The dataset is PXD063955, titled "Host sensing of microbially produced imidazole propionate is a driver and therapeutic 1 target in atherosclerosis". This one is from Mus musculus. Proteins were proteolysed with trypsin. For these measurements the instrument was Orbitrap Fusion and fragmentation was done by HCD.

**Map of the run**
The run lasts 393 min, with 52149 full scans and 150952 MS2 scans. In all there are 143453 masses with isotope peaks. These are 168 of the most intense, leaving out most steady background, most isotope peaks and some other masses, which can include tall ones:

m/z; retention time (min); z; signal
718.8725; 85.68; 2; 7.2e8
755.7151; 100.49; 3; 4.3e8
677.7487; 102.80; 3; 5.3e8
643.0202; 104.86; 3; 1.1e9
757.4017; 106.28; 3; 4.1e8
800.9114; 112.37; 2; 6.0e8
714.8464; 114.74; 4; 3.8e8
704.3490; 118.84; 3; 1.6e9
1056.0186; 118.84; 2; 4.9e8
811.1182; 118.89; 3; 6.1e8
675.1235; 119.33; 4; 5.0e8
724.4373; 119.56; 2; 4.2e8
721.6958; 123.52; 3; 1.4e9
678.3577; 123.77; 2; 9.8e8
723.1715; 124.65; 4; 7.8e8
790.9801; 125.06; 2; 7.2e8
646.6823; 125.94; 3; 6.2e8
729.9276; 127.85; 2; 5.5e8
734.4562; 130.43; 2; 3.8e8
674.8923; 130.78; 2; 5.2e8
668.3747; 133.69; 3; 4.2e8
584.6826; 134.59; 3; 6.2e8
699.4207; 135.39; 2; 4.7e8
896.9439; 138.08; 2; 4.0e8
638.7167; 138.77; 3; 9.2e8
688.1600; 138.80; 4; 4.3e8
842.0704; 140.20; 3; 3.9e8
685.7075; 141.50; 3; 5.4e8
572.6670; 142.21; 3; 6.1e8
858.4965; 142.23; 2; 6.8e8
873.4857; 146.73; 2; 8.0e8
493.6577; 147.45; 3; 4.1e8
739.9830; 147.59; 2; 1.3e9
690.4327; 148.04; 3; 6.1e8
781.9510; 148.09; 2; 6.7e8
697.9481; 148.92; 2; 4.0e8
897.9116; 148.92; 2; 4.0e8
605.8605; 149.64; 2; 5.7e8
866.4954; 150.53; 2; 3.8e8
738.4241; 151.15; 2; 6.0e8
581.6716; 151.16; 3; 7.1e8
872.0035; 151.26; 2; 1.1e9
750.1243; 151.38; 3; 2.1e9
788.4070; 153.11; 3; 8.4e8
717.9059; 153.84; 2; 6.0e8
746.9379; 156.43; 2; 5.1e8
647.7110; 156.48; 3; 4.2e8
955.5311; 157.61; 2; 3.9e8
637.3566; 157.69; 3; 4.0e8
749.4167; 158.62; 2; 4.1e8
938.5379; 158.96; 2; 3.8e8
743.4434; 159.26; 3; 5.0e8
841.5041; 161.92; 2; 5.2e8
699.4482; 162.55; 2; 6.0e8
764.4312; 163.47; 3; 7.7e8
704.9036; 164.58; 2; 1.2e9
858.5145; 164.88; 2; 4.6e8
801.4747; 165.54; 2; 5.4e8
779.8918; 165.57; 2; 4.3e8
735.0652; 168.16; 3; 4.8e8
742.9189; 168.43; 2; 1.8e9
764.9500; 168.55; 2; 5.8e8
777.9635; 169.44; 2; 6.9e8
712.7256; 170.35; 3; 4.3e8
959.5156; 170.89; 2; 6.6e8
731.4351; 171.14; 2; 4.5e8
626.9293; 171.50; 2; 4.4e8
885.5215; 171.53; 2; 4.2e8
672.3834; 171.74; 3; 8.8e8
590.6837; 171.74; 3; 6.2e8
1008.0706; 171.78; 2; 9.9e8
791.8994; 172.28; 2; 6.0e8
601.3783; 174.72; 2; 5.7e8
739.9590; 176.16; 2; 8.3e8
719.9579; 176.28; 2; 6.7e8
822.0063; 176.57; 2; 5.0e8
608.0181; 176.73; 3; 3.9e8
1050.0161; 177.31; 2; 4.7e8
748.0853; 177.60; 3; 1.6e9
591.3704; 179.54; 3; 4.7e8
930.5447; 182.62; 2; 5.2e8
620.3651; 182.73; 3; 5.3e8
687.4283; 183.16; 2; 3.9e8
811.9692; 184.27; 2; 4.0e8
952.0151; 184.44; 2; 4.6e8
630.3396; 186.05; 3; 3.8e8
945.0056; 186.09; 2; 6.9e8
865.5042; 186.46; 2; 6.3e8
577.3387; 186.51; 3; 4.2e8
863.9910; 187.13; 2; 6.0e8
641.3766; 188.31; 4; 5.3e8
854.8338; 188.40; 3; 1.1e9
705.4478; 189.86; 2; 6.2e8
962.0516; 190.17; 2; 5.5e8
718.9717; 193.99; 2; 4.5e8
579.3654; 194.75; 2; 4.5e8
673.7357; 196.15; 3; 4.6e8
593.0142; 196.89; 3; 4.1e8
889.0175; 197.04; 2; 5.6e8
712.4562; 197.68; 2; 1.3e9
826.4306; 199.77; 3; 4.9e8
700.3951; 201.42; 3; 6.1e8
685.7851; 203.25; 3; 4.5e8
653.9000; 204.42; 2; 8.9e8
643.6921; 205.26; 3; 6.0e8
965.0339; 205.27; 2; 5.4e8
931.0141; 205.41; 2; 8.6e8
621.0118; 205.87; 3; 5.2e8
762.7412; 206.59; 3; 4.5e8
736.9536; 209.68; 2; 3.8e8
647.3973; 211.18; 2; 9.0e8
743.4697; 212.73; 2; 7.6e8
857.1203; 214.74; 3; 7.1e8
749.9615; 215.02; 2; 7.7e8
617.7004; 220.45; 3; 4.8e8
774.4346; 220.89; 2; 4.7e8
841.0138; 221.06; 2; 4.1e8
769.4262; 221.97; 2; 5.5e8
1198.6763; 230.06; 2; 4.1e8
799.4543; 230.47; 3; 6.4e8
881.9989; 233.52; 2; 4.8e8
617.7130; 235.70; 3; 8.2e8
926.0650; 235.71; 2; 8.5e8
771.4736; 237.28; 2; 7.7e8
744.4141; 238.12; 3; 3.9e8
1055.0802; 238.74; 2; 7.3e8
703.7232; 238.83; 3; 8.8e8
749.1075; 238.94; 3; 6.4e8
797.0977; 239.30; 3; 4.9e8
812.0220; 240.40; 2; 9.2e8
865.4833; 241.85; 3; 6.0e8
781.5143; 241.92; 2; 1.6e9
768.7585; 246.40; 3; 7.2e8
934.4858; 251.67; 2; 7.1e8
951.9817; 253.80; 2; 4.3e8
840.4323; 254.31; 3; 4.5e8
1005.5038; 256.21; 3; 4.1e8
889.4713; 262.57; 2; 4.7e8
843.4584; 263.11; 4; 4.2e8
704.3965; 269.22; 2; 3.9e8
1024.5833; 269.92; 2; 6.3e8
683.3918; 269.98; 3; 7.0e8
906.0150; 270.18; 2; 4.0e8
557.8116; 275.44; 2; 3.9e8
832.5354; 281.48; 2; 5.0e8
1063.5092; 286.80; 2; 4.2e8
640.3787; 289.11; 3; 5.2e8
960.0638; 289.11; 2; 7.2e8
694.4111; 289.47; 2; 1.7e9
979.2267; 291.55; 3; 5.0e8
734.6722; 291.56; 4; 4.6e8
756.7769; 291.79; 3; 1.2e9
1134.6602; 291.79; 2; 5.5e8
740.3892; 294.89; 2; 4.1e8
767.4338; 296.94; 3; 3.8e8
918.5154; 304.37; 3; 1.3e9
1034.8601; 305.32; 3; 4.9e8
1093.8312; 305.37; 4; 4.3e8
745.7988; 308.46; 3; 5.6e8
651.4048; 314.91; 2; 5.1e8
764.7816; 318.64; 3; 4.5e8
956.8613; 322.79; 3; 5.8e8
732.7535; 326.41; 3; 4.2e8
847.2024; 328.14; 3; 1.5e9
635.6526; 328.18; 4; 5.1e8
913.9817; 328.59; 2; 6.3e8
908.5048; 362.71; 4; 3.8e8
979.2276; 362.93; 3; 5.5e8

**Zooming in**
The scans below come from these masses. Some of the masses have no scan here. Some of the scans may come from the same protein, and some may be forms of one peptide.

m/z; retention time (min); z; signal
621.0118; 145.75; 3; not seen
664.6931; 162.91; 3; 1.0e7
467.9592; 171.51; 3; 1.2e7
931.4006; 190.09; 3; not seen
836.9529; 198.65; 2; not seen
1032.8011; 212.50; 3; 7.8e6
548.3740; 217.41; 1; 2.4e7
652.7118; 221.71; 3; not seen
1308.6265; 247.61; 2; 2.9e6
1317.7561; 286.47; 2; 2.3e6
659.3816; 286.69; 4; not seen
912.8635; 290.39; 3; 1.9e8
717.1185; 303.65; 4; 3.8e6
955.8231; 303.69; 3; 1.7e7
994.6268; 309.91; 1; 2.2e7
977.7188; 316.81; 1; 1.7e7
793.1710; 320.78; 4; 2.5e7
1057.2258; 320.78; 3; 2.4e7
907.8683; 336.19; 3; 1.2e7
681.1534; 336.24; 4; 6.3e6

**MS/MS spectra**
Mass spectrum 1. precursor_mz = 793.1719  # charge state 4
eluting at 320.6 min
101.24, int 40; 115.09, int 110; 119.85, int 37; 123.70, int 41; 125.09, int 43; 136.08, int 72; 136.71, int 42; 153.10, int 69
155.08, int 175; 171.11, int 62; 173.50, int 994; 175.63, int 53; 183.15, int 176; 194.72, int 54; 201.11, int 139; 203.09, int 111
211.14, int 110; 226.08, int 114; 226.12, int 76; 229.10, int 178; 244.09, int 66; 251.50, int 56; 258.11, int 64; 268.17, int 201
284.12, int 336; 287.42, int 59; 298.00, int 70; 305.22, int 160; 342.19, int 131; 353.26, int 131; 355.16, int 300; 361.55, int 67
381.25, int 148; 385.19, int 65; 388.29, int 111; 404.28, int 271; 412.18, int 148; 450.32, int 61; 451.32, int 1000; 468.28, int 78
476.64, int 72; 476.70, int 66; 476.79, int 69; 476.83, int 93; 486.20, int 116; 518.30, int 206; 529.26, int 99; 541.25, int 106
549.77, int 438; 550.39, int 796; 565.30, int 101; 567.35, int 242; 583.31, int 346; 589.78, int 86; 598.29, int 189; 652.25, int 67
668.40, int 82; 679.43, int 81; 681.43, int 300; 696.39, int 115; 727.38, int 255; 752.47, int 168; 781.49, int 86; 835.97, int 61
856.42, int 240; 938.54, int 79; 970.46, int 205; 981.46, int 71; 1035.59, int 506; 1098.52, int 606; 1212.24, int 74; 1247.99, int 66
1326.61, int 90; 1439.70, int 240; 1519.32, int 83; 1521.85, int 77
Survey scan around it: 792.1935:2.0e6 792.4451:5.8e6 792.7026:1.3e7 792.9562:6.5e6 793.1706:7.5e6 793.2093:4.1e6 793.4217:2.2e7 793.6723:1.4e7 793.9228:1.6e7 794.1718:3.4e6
Top hit: (tmtpro)-VYC(cam)ENQPMLPIGLSDIPGEAMVK(tmtpro) (prob. 0.99)
Peaks accounted for: 136.08: imm. Y | 155.08: int(PG) | 171.11: int(IG) | 183.15: int(LP-CO) | 201.11: int(PM-CO) | 203.09: int(AM) | 211.14: int(LP) | 226.08: int(EN-H2O) | 226.12: int(QP) | 229.10: int(PM) | 244.09: int(EN) | 258.11: int(GEA) | 268.17: int(PIG) | 284.12: int(PGE) | 305.22: cleaved tag | 342.19: int(PML) | 355.16: int(PGEA) | 381.25: int(LPIG) | 404.28: b1 | 451.32: y1 | 468.28: int(PIGLS) | 486.20: int(PGEAM) | 518.30: y7(2+) | 550.39: y2 | 567.35: b2 | 583.31: int(PIGLSD) | 681.43: y3 | 727.38: b3 | 752.47: y4 | 856.42: b4 | 938.54: y6 | 970.46: b5 | 1035.59: y7 | 1098.52: b6 | 1326.61: b8 | 1439.70: b9

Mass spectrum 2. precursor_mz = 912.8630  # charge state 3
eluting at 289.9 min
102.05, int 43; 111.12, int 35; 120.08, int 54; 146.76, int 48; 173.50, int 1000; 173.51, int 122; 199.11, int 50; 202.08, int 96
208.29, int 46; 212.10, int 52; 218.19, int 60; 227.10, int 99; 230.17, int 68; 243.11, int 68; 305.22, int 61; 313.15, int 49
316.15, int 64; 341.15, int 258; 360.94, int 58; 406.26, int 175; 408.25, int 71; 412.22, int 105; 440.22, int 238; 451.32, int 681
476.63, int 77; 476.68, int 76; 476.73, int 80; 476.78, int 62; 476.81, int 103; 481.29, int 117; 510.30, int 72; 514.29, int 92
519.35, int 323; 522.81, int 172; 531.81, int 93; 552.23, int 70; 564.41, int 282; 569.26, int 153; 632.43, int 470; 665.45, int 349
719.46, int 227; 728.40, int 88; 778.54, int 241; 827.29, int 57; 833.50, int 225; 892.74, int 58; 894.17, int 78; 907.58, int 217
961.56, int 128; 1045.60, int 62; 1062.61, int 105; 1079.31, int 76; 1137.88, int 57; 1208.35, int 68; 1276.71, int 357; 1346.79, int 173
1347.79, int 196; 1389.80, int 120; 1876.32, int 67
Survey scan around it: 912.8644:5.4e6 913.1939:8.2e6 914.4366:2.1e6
Top hit: unknown
Several fragments fit a peptide of similar m/z: (tmtpro)-TILSNQTVDIPENVEITLK(tmtpro), charge 3, m/z 912.53; its peaks: 451.32: y1 | 519.35: b2 | 564.41: y2 | 632.43: b3 | 665.45: y3 | 719.46: b4 | 778.54: y4 | 833.50: b5 | 907.58: y5 | 961.56: b6 | 1062.61: b7 | 1276.71: b9 | 1346.79: y9

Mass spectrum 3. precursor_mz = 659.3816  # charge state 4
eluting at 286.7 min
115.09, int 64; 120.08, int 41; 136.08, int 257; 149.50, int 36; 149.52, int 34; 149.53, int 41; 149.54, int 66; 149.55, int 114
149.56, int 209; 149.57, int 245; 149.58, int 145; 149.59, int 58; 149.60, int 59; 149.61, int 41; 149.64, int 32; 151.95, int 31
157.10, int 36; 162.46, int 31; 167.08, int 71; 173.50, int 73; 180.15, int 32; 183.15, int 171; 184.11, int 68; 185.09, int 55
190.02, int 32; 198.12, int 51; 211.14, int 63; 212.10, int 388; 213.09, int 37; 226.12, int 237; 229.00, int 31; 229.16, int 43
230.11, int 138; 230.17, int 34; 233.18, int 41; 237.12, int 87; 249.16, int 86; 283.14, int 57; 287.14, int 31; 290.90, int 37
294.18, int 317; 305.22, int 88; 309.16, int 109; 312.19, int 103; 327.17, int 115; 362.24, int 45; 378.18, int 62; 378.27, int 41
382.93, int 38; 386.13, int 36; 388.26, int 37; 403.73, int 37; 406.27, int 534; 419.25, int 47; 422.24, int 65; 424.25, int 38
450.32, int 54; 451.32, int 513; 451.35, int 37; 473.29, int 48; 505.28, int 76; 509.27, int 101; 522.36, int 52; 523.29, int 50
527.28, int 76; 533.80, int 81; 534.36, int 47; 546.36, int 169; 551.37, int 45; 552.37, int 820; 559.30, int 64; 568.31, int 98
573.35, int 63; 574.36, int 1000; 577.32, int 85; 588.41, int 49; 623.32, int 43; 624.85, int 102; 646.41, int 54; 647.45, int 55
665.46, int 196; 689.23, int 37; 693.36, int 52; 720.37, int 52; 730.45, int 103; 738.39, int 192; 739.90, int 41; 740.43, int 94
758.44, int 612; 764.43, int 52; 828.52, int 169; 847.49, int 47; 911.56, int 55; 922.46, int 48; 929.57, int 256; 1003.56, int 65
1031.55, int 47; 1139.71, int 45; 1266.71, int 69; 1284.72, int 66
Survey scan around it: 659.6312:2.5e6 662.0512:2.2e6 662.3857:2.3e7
Top hit: (tmtpro)-TPAPSPQTSLPNPITYLTK(tmtpro) (prob. 0.99)
Peaks accounted for: 136.08: imm. Y | 157.10: int(PS-CO) | 167.08: int(PS-H2O) | 183.15: int(LP-CO) | 184.11: int(PN-CO) | 185.09: int(PS) | 198.12: int(PQ-CO) | 211.14: int(LP) | 212.10: int(PN) | 226.12: int(PQ) | 230.11: int(QT) | 294.18: int(PIT-H2O) | 305.22: cleaved tag | 309.16: int(PNP) | 312.19: int(PIT) | 327.17: int(PQT) | 378.27: a1 | 406.27: b1 | 422.24: int(LPNP) | 451.32: y1 | 523.29: int(PNPIT) | 527.28: int(PQTSL) | 534.36: y2-H2O | 546.36: a3 | 552.37: y2 | 574.36: b3 | 647.45: y3-H2O | 665.46: y3 | 730.45: a5 | 740.43: b5-H2O | 758.44: b5 | 828.52: y4 | 911.56: y5-H2O | 929.57: y5 | 1139.71: y7 | 1266.71: b10-H2O | 1284.72: b10

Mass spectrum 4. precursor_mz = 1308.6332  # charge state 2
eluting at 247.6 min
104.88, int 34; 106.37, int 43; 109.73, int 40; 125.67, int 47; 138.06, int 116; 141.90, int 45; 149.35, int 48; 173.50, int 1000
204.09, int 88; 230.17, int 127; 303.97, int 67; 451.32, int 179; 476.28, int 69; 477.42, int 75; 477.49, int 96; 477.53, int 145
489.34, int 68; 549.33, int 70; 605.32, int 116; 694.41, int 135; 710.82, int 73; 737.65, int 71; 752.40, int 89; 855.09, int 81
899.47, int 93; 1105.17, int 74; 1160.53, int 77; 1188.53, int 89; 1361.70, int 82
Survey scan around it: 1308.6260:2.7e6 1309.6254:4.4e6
Top hit: (tmtpro)-GNEFFC(cam)EVDEDYIQDK(tmtpro) (prob. 0.90)
Peaks accounted for: 451.32: y1 | 476.28: b2 | 549.33: y2-NH3 | 605.32: b3 | 694.41: y3 | 752.40: b4 | 899.47: b5 | 1188.53: b7

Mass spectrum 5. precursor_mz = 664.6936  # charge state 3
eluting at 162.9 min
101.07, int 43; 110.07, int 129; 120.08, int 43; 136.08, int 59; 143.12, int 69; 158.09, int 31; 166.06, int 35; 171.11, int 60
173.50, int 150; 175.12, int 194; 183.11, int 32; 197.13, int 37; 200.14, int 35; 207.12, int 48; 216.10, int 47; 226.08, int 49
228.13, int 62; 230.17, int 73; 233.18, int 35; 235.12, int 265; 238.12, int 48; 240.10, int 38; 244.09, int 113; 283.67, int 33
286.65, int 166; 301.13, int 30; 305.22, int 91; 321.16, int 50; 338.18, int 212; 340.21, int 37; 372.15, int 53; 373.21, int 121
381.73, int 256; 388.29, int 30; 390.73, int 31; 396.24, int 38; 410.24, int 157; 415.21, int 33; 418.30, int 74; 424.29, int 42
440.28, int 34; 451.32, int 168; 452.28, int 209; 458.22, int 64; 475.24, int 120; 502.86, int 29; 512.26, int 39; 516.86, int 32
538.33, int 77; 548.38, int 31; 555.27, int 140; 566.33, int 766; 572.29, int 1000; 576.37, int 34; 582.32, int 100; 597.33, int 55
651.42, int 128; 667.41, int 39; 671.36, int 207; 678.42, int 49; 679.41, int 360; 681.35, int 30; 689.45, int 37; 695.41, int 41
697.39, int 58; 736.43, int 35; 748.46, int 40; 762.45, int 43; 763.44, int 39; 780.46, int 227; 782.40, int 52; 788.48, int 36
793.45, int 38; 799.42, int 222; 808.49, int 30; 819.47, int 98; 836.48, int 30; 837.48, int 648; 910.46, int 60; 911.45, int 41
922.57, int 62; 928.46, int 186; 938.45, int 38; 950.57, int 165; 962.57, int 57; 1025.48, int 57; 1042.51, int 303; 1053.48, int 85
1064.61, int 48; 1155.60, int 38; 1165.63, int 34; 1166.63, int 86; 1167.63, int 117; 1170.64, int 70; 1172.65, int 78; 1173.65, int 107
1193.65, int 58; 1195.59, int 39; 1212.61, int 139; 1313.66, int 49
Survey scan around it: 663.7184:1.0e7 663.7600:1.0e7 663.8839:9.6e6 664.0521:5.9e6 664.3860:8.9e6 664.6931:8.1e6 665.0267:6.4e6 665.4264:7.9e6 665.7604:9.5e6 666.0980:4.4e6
Top hit: (tmtpro)-FNLTGLNEQVPHYR (prob. 0.99)
Peaks accounted for: 101.07: imm. Q | 110.07: imm. H | 120.08: imm. F | 136.08: imm. Y | 143.12: int(GL-CO) | 158.09: y1-NH3 | 171.11: int(GL) | 175.12: y1 | 197.13: int(VP) | 200.14: int(NL-CO) | 207.12: int(PH-CO) | 216.10: int(NE-CO) | 226.08: int(NE-H2O) | 228.13: int(NL) | 235.12: int(PH) | 238.12: y3(2+) | 244.09: int(NE) | 286.65: y4(2+) | 301.13: int(HY) | 305.22: cleaved tag | 321.16: y2-NH3 | 338.18: y2 | 372.15: int(NEQ) | 424.29: a1 | 452.28: b1 | 458.22: y3-NH3 | 475.24: y3 | 538.33: a2 | 555.27: y4-NH3 | 566.33: b2 | 572.29: y4 | 651.42: a3 | 671.36: y5 | 679.41: b3 | 762.45: b4-H2O | 763.44: b4-NH3 | 780.46: b4 | 782.40: y6-NH3 | 799.42: y6 | 819.47: b5-H2O | 837.48: b5 | 910.46: y7-H2O | 922.57: a6 | 928.46: y7 | 950.57: b6 | 1025.48: y8-NH3 | 1042.51: y8 | 1064.61: b7 | 1155.60: y9 | 1193.65: b8 | 1195.59: y10-NH3 | 1212.61: y10 | 1313.66: y11

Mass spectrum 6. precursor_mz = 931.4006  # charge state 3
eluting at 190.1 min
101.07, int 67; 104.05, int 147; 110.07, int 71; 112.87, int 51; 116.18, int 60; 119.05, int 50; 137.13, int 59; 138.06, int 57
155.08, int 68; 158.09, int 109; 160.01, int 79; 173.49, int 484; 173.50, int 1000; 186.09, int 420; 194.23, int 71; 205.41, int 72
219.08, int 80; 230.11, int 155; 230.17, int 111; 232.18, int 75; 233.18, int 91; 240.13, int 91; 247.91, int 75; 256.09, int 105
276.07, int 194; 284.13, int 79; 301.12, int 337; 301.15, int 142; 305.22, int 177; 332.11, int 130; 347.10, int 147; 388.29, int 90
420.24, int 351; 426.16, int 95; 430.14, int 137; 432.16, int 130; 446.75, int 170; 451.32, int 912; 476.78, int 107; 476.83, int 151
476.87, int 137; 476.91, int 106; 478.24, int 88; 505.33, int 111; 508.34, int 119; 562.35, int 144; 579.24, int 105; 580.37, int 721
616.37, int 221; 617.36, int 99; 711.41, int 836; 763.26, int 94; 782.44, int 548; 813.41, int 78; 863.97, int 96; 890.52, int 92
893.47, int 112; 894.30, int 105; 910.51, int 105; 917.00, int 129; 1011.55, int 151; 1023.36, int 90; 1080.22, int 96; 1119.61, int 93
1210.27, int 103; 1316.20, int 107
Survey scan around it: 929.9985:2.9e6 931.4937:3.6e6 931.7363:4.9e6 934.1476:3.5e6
Top hit: NADMSEDMQQDAVDC(cam)ATQAMEK(tmtpro) (prob. 0.99)
Peaks accounted for: 101.07: imm. Q | 104.05: imm. M | 158.09: a2 | 186.09: b2 | 219.08: int(MS) | 230.11: int(TQ) | 276.07: int(DC(cam)) | 301.12: b3 | 301.15: int(ATQ) | 305.22: cleaved tag | 332.11: int(SED) | 347.10: int(DC(cam)A) | 432.16: b4 | 446.75: y5-H2O(2+) | 451.32: y1 | 562.35: y2-H2O | 580.37: y2 | 711.41: y3 | 763.26: b7 | 782.44: y4 | 893.47: y5-NH3 | 894.30: b8 | 910.51: y5 | 1011.55: y6

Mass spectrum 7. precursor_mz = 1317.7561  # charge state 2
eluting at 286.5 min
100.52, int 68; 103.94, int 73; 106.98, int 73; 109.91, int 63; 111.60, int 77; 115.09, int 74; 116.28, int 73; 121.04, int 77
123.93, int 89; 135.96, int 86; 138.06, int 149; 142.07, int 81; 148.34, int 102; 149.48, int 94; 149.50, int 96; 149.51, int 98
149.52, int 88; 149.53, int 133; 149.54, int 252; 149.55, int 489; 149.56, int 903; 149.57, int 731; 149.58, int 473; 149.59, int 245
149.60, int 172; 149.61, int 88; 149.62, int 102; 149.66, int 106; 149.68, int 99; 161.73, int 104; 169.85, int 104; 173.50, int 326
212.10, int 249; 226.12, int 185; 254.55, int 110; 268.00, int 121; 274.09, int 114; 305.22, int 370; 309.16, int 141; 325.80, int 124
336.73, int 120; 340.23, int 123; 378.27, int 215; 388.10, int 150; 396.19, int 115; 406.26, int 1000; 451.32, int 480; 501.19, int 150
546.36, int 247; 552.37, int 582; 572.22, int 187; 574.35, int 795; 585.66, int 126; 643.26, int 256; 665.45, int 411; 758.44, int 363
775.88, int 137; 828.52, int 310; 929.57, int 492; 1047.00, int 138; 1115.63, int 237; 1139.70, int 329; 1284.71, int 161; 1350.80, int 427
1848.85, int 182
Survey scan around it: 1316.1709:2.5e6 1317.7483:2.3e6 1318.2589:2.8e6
Same neutral mass as scan 3, at another charge and at about the same time. The peaks in common include that scan's b5, b10, y1, y2, y3, y4, y5 and y7.
Top hit: (tmtpro)-TPAPSPQTSLPNPITYLTK(tmtpro) (prob. 0.99)
Peaks accounted for: 305.22: cleaved tag | 309.16: int(PNP) | 378.27: a1 | 406.26: b1 | 451.32: y1 | 546.36: a3 | 552.37: y2 | 574.35: b3 | 665.45: y3 | 758.44: b5 | 828.52: y4 | 929.57: y5 | 1139.70: y7 | 1284.71: b10 | 1350.80: y9

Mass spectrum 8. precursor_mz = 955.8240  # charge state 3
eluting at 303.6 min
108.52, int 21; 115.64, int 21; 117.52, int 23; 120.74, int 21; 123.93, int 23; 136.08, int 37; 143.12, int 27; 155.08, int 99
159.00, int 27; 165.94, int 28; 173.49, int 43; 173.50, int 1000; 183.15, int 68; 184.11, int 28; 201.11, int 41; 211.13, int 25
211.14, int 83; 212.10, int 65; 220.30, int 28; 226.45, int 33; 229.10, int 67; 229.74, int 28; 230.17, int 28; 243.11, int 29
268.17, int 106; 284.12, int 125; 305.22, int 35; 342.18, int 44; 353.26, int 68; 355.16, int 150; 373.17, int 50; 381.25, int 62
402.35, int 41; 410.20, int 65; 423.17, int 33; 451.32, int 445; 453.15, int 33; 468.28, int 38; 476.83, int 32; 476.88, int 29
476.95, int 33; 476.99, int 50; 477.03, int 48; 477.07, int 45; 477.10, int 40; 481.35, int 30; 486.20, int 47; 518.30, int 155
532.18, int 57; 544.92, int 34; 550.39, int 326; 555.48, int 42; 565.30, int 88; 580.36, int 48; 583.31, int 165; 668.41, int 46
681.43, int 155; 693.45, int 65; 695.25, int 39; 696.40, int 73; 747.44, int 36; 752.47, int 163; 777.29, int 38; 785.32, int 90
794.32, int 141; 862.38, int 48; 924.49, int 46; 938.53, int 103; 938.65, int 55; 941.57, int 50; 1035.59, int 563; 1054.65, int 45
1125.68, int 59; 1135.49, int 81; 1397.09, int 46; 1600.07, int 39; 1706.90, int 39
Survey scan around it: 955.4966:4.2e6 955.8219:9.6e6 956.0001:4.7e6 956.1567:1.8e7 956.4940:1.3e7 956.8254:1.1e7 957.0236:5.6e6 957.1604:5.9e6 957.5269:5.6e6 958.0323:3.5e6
Against scan 1, the neutral mass is about 304.21 Da lighter. The peaks in common include that scan's y1, y2, y3, y4, y6, y7 and y7(2+). Moved by the same mass: that scan's b3 to 423.17, b6 to 794.32, b9 to 1135.49.
Top hit: VYC(cam)ENQPMLPIGLSDIPGEAMVK(tmtpro) (prob. 0.90)
Peaks accounted for: 136.08: imm. Y | 268.17: int(PIG) | 284.12: int(PGE) | 305.22: cleaved tag | 342.18: int(PML) | 355.16: int(PGEA) | 373.17: int(GLSD) | 381.25: int(LPIG) | 423.17: b3 | 451.32: y1 | 453.15: int(YC(cam)E) | 468.28: int(PIGLS) | 486.20: int(PGEAM) | 518.30: y7(2+) | 532.18: int(C(cam)ENQ) | 550.39: y2 | 583.31: int(PIGLSD) | 681.43: y3 | 752.47: y4 | 777.29: b6-NH3 | 794.32: b6 | 938.53: y6 | 1035.59: y7 | 1135.49: b9

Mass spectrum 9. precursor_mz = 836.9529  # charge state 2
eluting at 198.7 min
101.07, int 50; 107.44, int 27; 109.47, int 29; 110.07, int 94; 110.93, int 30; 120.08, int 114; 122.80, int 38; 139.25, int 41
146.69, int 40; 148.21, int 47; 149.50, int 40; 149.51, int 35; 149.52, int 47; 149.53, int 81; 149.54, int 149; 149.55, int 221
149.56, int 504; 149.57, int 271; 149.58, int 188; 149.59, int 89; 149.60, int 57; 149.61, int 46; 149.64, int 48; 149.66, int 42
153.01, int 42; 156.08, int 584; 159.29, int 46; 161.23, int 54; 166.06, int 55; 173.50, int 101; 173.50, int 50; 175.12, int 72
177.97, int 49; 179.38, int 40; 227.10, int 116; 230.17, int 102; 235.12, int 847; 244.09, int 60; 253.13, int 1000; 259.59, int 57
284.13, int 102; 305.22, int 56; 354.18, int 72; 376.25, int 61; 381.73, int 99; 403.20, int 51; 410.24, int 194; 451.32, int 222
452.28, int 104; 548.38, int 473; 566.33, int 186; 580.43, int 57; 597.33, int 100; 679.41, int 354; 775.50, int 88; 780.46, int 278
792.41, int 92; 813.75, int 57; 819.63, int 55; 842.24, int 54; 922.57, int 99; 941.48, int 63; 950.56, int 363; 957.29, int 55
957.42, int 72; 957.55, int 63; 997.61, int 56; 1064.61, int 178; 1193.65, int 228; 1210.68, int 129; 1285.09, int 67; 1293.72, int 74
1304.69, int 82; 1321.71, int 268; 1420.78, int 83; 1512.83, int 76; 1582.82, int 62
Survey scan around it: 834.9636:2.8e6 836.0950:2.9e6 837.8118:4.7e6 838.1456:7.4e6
Against scan 5, the neutral mass is about 319.17 Da lighter. The peaks in common include scan 5's b1, b2, b3, b4, b6, b7 and b8. Shifted by that mass: that scan's y3 to 156.08 (y1 here), y4 to 253.13 (y2 here).
Top hit: (tmtpro)-FNLTGLNEQVPH (prob. 0.99)
Peaks accounted for: 101.07: imm. Q | 110.07: imm. H | 120.08: imm. F | 156.08: y1 | 235.12: y2-H2O | 253.13: y2 | 305.22: cleaved tag | 452.28: b1 | 566.33: b2 | 679.41: b3 | 780.46: b4 | 922.57: a6 | 950.56: b6 | 1064.61: b7 | 1193.65: b8 | 1293.72: a9 | 1304.69: b9-NH3 | 1321.71: b9 | 1420.78: b10

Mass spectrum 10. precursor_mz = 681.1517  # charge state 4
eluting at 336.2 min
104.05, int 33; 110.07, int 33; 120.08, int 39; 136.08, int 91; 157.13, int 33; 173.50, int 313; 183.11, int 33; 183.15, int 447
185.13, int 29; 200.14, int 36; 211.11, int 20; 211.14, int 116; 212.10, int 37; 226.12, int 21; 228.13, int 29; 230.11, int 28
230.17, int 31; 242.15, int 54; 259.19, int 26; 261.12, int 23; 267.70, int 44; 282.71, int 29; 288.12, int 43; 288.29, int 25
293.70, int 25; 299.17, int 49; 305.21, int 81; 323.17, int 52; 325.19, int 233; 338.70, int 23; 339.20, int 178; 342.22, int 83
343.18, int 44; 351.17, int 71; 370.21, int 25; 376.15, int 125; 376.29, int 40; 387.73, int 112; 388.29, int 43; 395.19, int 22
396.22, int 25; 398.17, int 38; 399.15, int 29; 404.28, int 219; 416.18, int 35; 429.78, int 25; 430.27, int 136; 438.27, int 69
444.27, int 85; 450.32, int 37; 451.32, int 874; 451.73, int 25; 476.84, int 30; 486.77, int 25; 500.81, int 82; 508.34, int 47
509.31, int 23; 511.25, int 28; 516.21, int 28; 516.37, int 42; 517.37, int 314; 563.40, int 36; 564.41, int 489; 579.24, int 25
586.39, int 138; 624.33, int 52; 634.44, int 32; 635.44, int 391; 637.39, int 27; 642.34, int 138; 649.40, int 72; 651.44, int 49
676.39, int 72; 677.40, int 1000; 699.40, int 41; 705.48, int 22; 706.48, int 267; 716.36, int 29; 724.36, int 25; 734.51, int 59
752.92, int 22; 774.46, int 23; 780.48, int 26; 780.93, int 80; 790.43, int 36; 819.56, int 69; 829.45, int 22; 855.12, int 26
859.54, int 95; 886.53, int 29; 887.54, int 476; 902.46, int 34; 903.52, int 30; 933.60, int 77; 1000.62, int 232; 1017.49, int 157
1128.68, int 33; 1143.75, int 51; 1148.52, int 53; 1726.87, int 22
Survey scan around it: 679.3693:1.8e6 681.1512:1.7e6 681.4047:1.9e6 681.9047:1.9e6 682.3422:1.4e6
Top hit: (tmtpro)-VLC(cam)PIIQTADYPINLAAIK(tmtpro) (prob. 0.99)
Peaks accounted for: 136.08: imm. Y | 157.13: int(LA-CO) | 183.15: int(PI-CO) | 185.13: int(LA) | 200.14: int(IN-CO) | 211.14: int(PI) | 212.10: int(QT-H2O) | 228.13: int(IN) | 230.11: int(QT) | 242.15: int(IQ) | 261.12: int(YP) | 282.71: y2(2+) | 288.12: int(TAD) | 299.17: int(NLA) | 305.21: cleaved tag | 325.19: int(PIN) | 370.21: int(NLAA) | 376.15: int(DYP) | 376.29: a1 | 404.28: b1 | 416.18: int(QTAD) | 438.27: int(PINL) | 451.32: y1 | 509.31: int(PINLA) | 517.37: b2 | 564.41: y2 | 635.44: y3 | 649.40: a3 | 677.40: b3 | 706.48: y4 | 774.46: b4 | 819.56: y5 | 859.54: a5 | 887.54: b5 | 933.60: y6 | 1000.62: b6 | 1128.68: b7 | 1143.75: y8

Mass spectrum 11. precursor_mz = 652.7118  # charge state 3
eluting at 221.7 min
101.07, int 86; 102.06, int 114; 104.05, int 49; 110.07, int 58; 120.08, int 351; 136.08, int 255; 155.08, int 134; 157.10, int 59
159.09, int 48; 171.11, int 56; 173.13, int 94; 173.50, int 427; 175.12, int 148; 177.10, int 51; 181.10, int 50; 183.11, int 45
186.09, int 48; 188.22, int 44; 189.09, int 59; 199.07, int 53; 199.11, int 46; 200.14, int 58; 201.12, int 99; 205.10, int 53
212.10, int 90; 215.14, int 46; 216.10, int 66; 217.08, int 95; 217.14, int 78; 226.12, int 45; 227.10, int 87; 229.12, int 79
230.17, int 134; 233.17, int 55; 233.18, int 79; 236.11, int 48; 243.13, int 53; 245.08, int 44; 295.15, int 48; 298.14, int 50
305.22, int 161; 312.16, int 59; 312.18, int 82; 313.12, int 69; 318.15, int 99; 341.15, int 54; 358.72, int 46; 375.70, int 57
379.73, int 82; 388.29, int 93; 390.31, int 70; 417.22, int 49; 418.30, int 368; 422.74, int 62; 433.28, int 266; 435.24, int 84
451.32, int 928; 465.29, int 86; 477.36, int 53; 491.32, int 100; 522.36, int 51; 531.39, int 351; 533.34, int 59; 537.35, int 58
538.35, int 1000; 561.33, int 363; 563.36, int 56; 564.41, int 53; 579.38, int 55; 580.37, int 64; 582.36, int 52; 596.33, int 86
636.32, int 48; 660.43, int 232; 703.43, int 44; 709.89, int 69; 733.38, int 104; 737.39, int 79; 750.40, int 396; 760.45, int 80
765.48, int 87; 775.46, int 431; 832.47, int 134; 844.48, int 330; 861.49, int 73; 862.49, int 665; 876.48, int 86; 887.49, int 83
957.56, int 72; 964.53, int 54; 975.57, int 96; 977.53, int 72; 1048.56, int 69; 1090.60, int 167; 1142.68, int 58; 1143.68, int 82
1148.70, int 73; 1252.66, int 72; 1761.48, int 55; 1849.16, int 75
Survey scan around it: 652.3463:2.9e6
Top hit: (tmtpro)-ILEDSLDTNLSK(tmtpro) (prob. 0.99)
Peaks accounted for: 102.06: imm. E | 305.22: cleaved tag | 390.31: a1 | 418.30: b1 | 451.32: y1 | 531.39: b2 | 538.35: y2 | 660.43: b3 | 765.48: y4 | 775.46: b4 | 844.48: b5-H2O | 862.49: b5 | 957.56: b6-H2O | 964.53: y6-NH3 | 975.57: b6 | 1090.60: b7

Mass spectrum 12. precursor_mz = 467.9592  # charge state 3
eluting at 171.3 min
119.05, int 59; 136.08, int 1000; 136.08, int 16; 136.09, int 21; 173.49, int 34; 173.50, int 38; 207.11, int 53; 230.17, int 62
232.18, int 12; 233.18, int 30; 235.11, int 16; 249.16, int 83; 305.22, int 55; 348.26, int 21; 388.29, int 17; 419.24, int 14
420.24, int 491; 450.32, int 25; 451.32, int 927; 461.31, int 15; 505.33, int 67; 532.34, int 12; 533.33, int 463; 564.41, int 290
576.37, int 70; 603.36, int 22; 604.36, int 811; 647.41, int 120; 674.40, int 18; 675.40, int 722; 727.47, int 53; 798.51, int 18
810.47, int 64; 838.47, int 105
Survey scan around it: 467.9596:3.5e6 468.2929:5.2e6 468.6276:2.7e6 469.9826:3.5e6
Top hit: (tmtpro)-DIAAYIK(tmtpro) (prob. 0.99)
Peaks accounted for: 136.08: imm. Y | 207.11: int(AY-CO) | 235.11: int(AY) | 305.22: cleaved tag | 420.24: b1 | 451.32: y1 | 505.33: a2 | 533.33: b2 | 564.41: y2 | 576.37: a3 | 604.36: b3 | 647.41: a4 | 675.40: b4 | 727.47: y3 | 798.51: y4 | 810.47: a5 | 838.47: b5

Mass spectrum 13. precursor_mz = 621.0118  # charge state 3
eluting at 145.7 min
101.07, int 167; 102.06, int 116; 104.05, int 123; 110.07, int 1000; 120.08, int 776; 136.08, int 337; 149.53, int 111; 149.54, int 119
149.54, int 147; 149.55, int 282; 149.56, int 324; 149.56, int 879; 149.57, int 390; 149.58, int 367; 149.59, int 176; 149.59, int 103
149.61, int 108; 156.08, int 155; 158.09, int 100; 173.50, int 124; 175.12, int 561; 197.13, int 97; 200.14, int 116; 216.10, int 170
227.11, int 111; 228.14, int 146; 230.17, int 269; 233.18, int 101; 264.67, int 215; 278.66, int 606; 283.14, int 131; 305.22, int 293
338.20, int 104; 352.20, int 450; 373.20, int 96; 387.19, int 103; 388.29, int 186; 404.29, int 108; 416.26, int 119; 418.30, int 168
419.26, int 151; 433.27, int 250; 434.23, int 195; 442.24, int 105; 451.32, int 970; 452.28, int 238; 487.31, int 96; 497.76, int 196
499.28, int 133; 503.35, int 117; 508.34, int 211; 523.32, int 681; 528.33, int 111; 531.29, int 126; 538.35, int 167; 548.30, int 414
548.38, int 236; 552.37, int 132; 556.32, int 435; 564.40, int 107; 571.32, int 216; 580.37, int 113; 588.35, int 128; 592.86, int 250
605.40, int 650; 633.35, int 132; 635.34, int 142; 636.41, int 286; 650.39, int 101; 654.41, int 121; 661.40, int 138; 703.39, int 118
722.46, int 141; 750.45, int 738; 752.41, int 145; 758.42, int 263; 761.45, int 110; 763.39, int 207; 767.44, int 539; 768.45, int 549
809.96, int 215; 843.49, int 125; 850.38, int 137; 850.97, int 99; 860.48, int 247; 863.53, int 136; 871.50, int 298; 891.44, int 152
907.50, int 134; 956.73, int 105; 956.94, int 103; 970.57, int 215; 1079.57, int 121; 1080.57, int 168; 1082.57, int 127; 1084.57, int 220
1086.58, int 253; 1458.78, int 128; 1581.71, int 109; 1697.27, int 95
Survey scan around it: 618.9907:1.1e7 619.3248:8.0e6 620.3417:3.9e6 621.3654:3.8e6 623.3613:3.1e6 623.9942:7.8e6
Top hit: (tmtpro)-GADSQQVINIDQLR (prob. 0.90)
Peaks accounted for: 101.07: imm. Q | 158.09: y1-NH3 | 175.12: y1 | 305.22: cleaved tag | 416.26: y3 | 433.27: b2 | 531.29: y4 | 548.30: b3 | 635.34: b4 | 758.42: y6 | 763.39: b5 | 871.50: y7 | 970.57: y8 | 1086.58: b8-NH3

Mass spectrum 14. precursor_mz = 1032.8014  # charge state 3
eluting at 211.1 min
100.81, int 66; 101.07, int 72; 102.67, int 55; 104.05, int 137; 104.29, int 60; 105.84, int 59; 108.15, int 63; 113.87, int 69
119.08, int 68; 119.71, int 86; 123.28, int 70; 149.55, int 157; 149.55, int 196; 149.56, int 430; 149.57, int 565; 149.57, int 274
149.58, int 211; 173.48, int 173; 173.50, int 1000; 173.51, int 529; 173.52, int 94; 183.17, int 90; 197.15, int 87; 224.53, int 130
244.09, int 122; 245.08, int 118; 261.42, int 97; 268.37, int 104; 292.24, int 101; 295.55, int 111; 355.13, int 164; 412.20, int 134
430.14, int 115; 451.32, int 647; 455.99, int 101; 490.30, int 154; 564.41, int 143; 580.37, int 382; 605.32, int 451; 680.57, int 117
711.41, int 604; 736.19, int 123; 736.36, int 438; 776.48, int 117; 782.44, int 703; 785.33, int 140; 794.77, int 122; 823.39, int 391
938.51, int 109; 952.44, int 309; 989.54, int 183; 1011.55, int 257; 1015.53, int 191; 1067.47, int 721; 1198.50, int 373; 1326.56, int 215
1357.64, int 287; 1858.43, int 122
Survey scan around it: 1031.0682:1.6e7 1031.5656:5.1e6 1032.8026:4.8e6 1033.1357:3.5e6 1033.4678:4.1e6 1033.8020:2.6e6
Compared with scan 6, this peptide measures about 304.20 Da heavier. Shared peaks include scan 6's y1, y2, y3, y4 and y6. Moved by the same mass: scan 6's b2 to 490.30, b3 to 605.32, b4 to 736.36, b7 to 1067.47, b8 to 1198.50.
Top hit: (tmtpro)-NADMSEDMQQDAVDC(cam)ATQAMEK(tmtpro) (prob. 0.99)
Peaks accounted for: 101.07: imm. Q | 104.05: imm. M | 244.09: int(QD) | 245.08: int(ED) | 451.32: y1 | 490.30: b2 | 580.37: y2 | 605.32: b3 | 711.41: y3 | 736.36: b4 | 782.44: y4 | 823.39: b5 | 952.44: b6 | 1011.55: y6 | 1067.47: b7 | 1198.50: b8 | 1326.56: b9 | 1357.64: y9

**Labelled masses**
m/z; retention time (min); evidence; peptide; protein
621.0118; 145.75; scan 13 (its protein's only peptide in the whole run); (tmtpro)-GADSQQVINIDQLR; Gatb (rests on one peptide)
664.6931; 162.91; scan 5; (tmtpro)-FNLTGLNEQVPHYR; Csnk2b
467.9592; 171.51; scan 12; (tmtpro)-DIAAYIK(tmtpro); Dynll2
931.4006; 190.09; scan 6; NADMSEDMQQDAVDC(cam)ATQAMEK(tmtpro); Dynll2
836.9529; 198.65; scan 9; (tmtpro)-FNLTGLNEQVPH; Csnk2b
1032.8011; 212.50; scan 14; (tmtpro)-NADMSEDMQQDAVDC(cam)ATQAMEK(tmtpro); Dynll2
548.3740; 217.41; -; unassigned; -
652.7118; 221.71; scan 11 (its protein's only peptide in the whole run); (tmtpro)-ILEDSLDTNLSK(tmtpro); Ptcd2 (rests on one peptide)
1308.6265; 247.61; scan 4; (tmtpro)-GNEFFC(cam)EVDEDYIQDK(tmtpro); Csnk2b
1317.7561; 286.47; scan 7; (tmtpro)-TPAPSPQTSLPNPITYLTK(tmtpro); Ndufb10
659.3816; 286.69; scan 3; (tmtpro)-TPAPSPQTSLPNPITYLTK(tmtpro); Ndufb10
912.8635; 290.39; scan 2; unassigned; -
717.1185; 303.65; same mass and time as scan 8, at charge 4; VYC(cam)ENQPMLPIGLSDIPGEAMVK(tmtpro); Csnk2b
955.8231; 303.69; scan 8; VYC(cam)ENQPMLPIGLSDIPGEAMVK(tmtpro); Csnk2b
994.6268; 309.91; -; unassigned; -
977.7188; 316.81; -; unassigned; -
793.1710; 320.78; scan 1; (tmtpro)-VYC(cam)ENQPMLPIGLSDIPGEAMVK(tmtpro); Csnk2b
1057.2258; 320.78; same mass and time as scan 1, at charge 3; (tmtpro)-VYC(cam)ENQPMLPIGLSDIPGEAMVK(tmtpro); Csnk2b
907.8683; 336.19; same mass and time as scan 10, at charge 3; (tmtpro)-VLC(cam)PIIQTADYPINLAAIK(tmtpro); Clasp1 (or a close relative)
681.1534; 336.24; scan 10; (tmtpro)-VLC(cam)PIIQTADYPINLAAIK(tmtpro); Clasp1 (or a close relative)

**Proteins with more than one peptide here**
- Scans 1, 4, 5, 8 and 9: 4 peptides of Casein kinase II subunit beta (Csnk2b, P67871). These scans cover residues 18-47 and 112-134 of its 215 residues.
- Scans 6, 12 and 14: 2 peptides of Dynein light chain 2, cytoplasmic (Dynll2, Q9D0M5). These scans cover residues 10-31 and 37-43 of its 89 residues.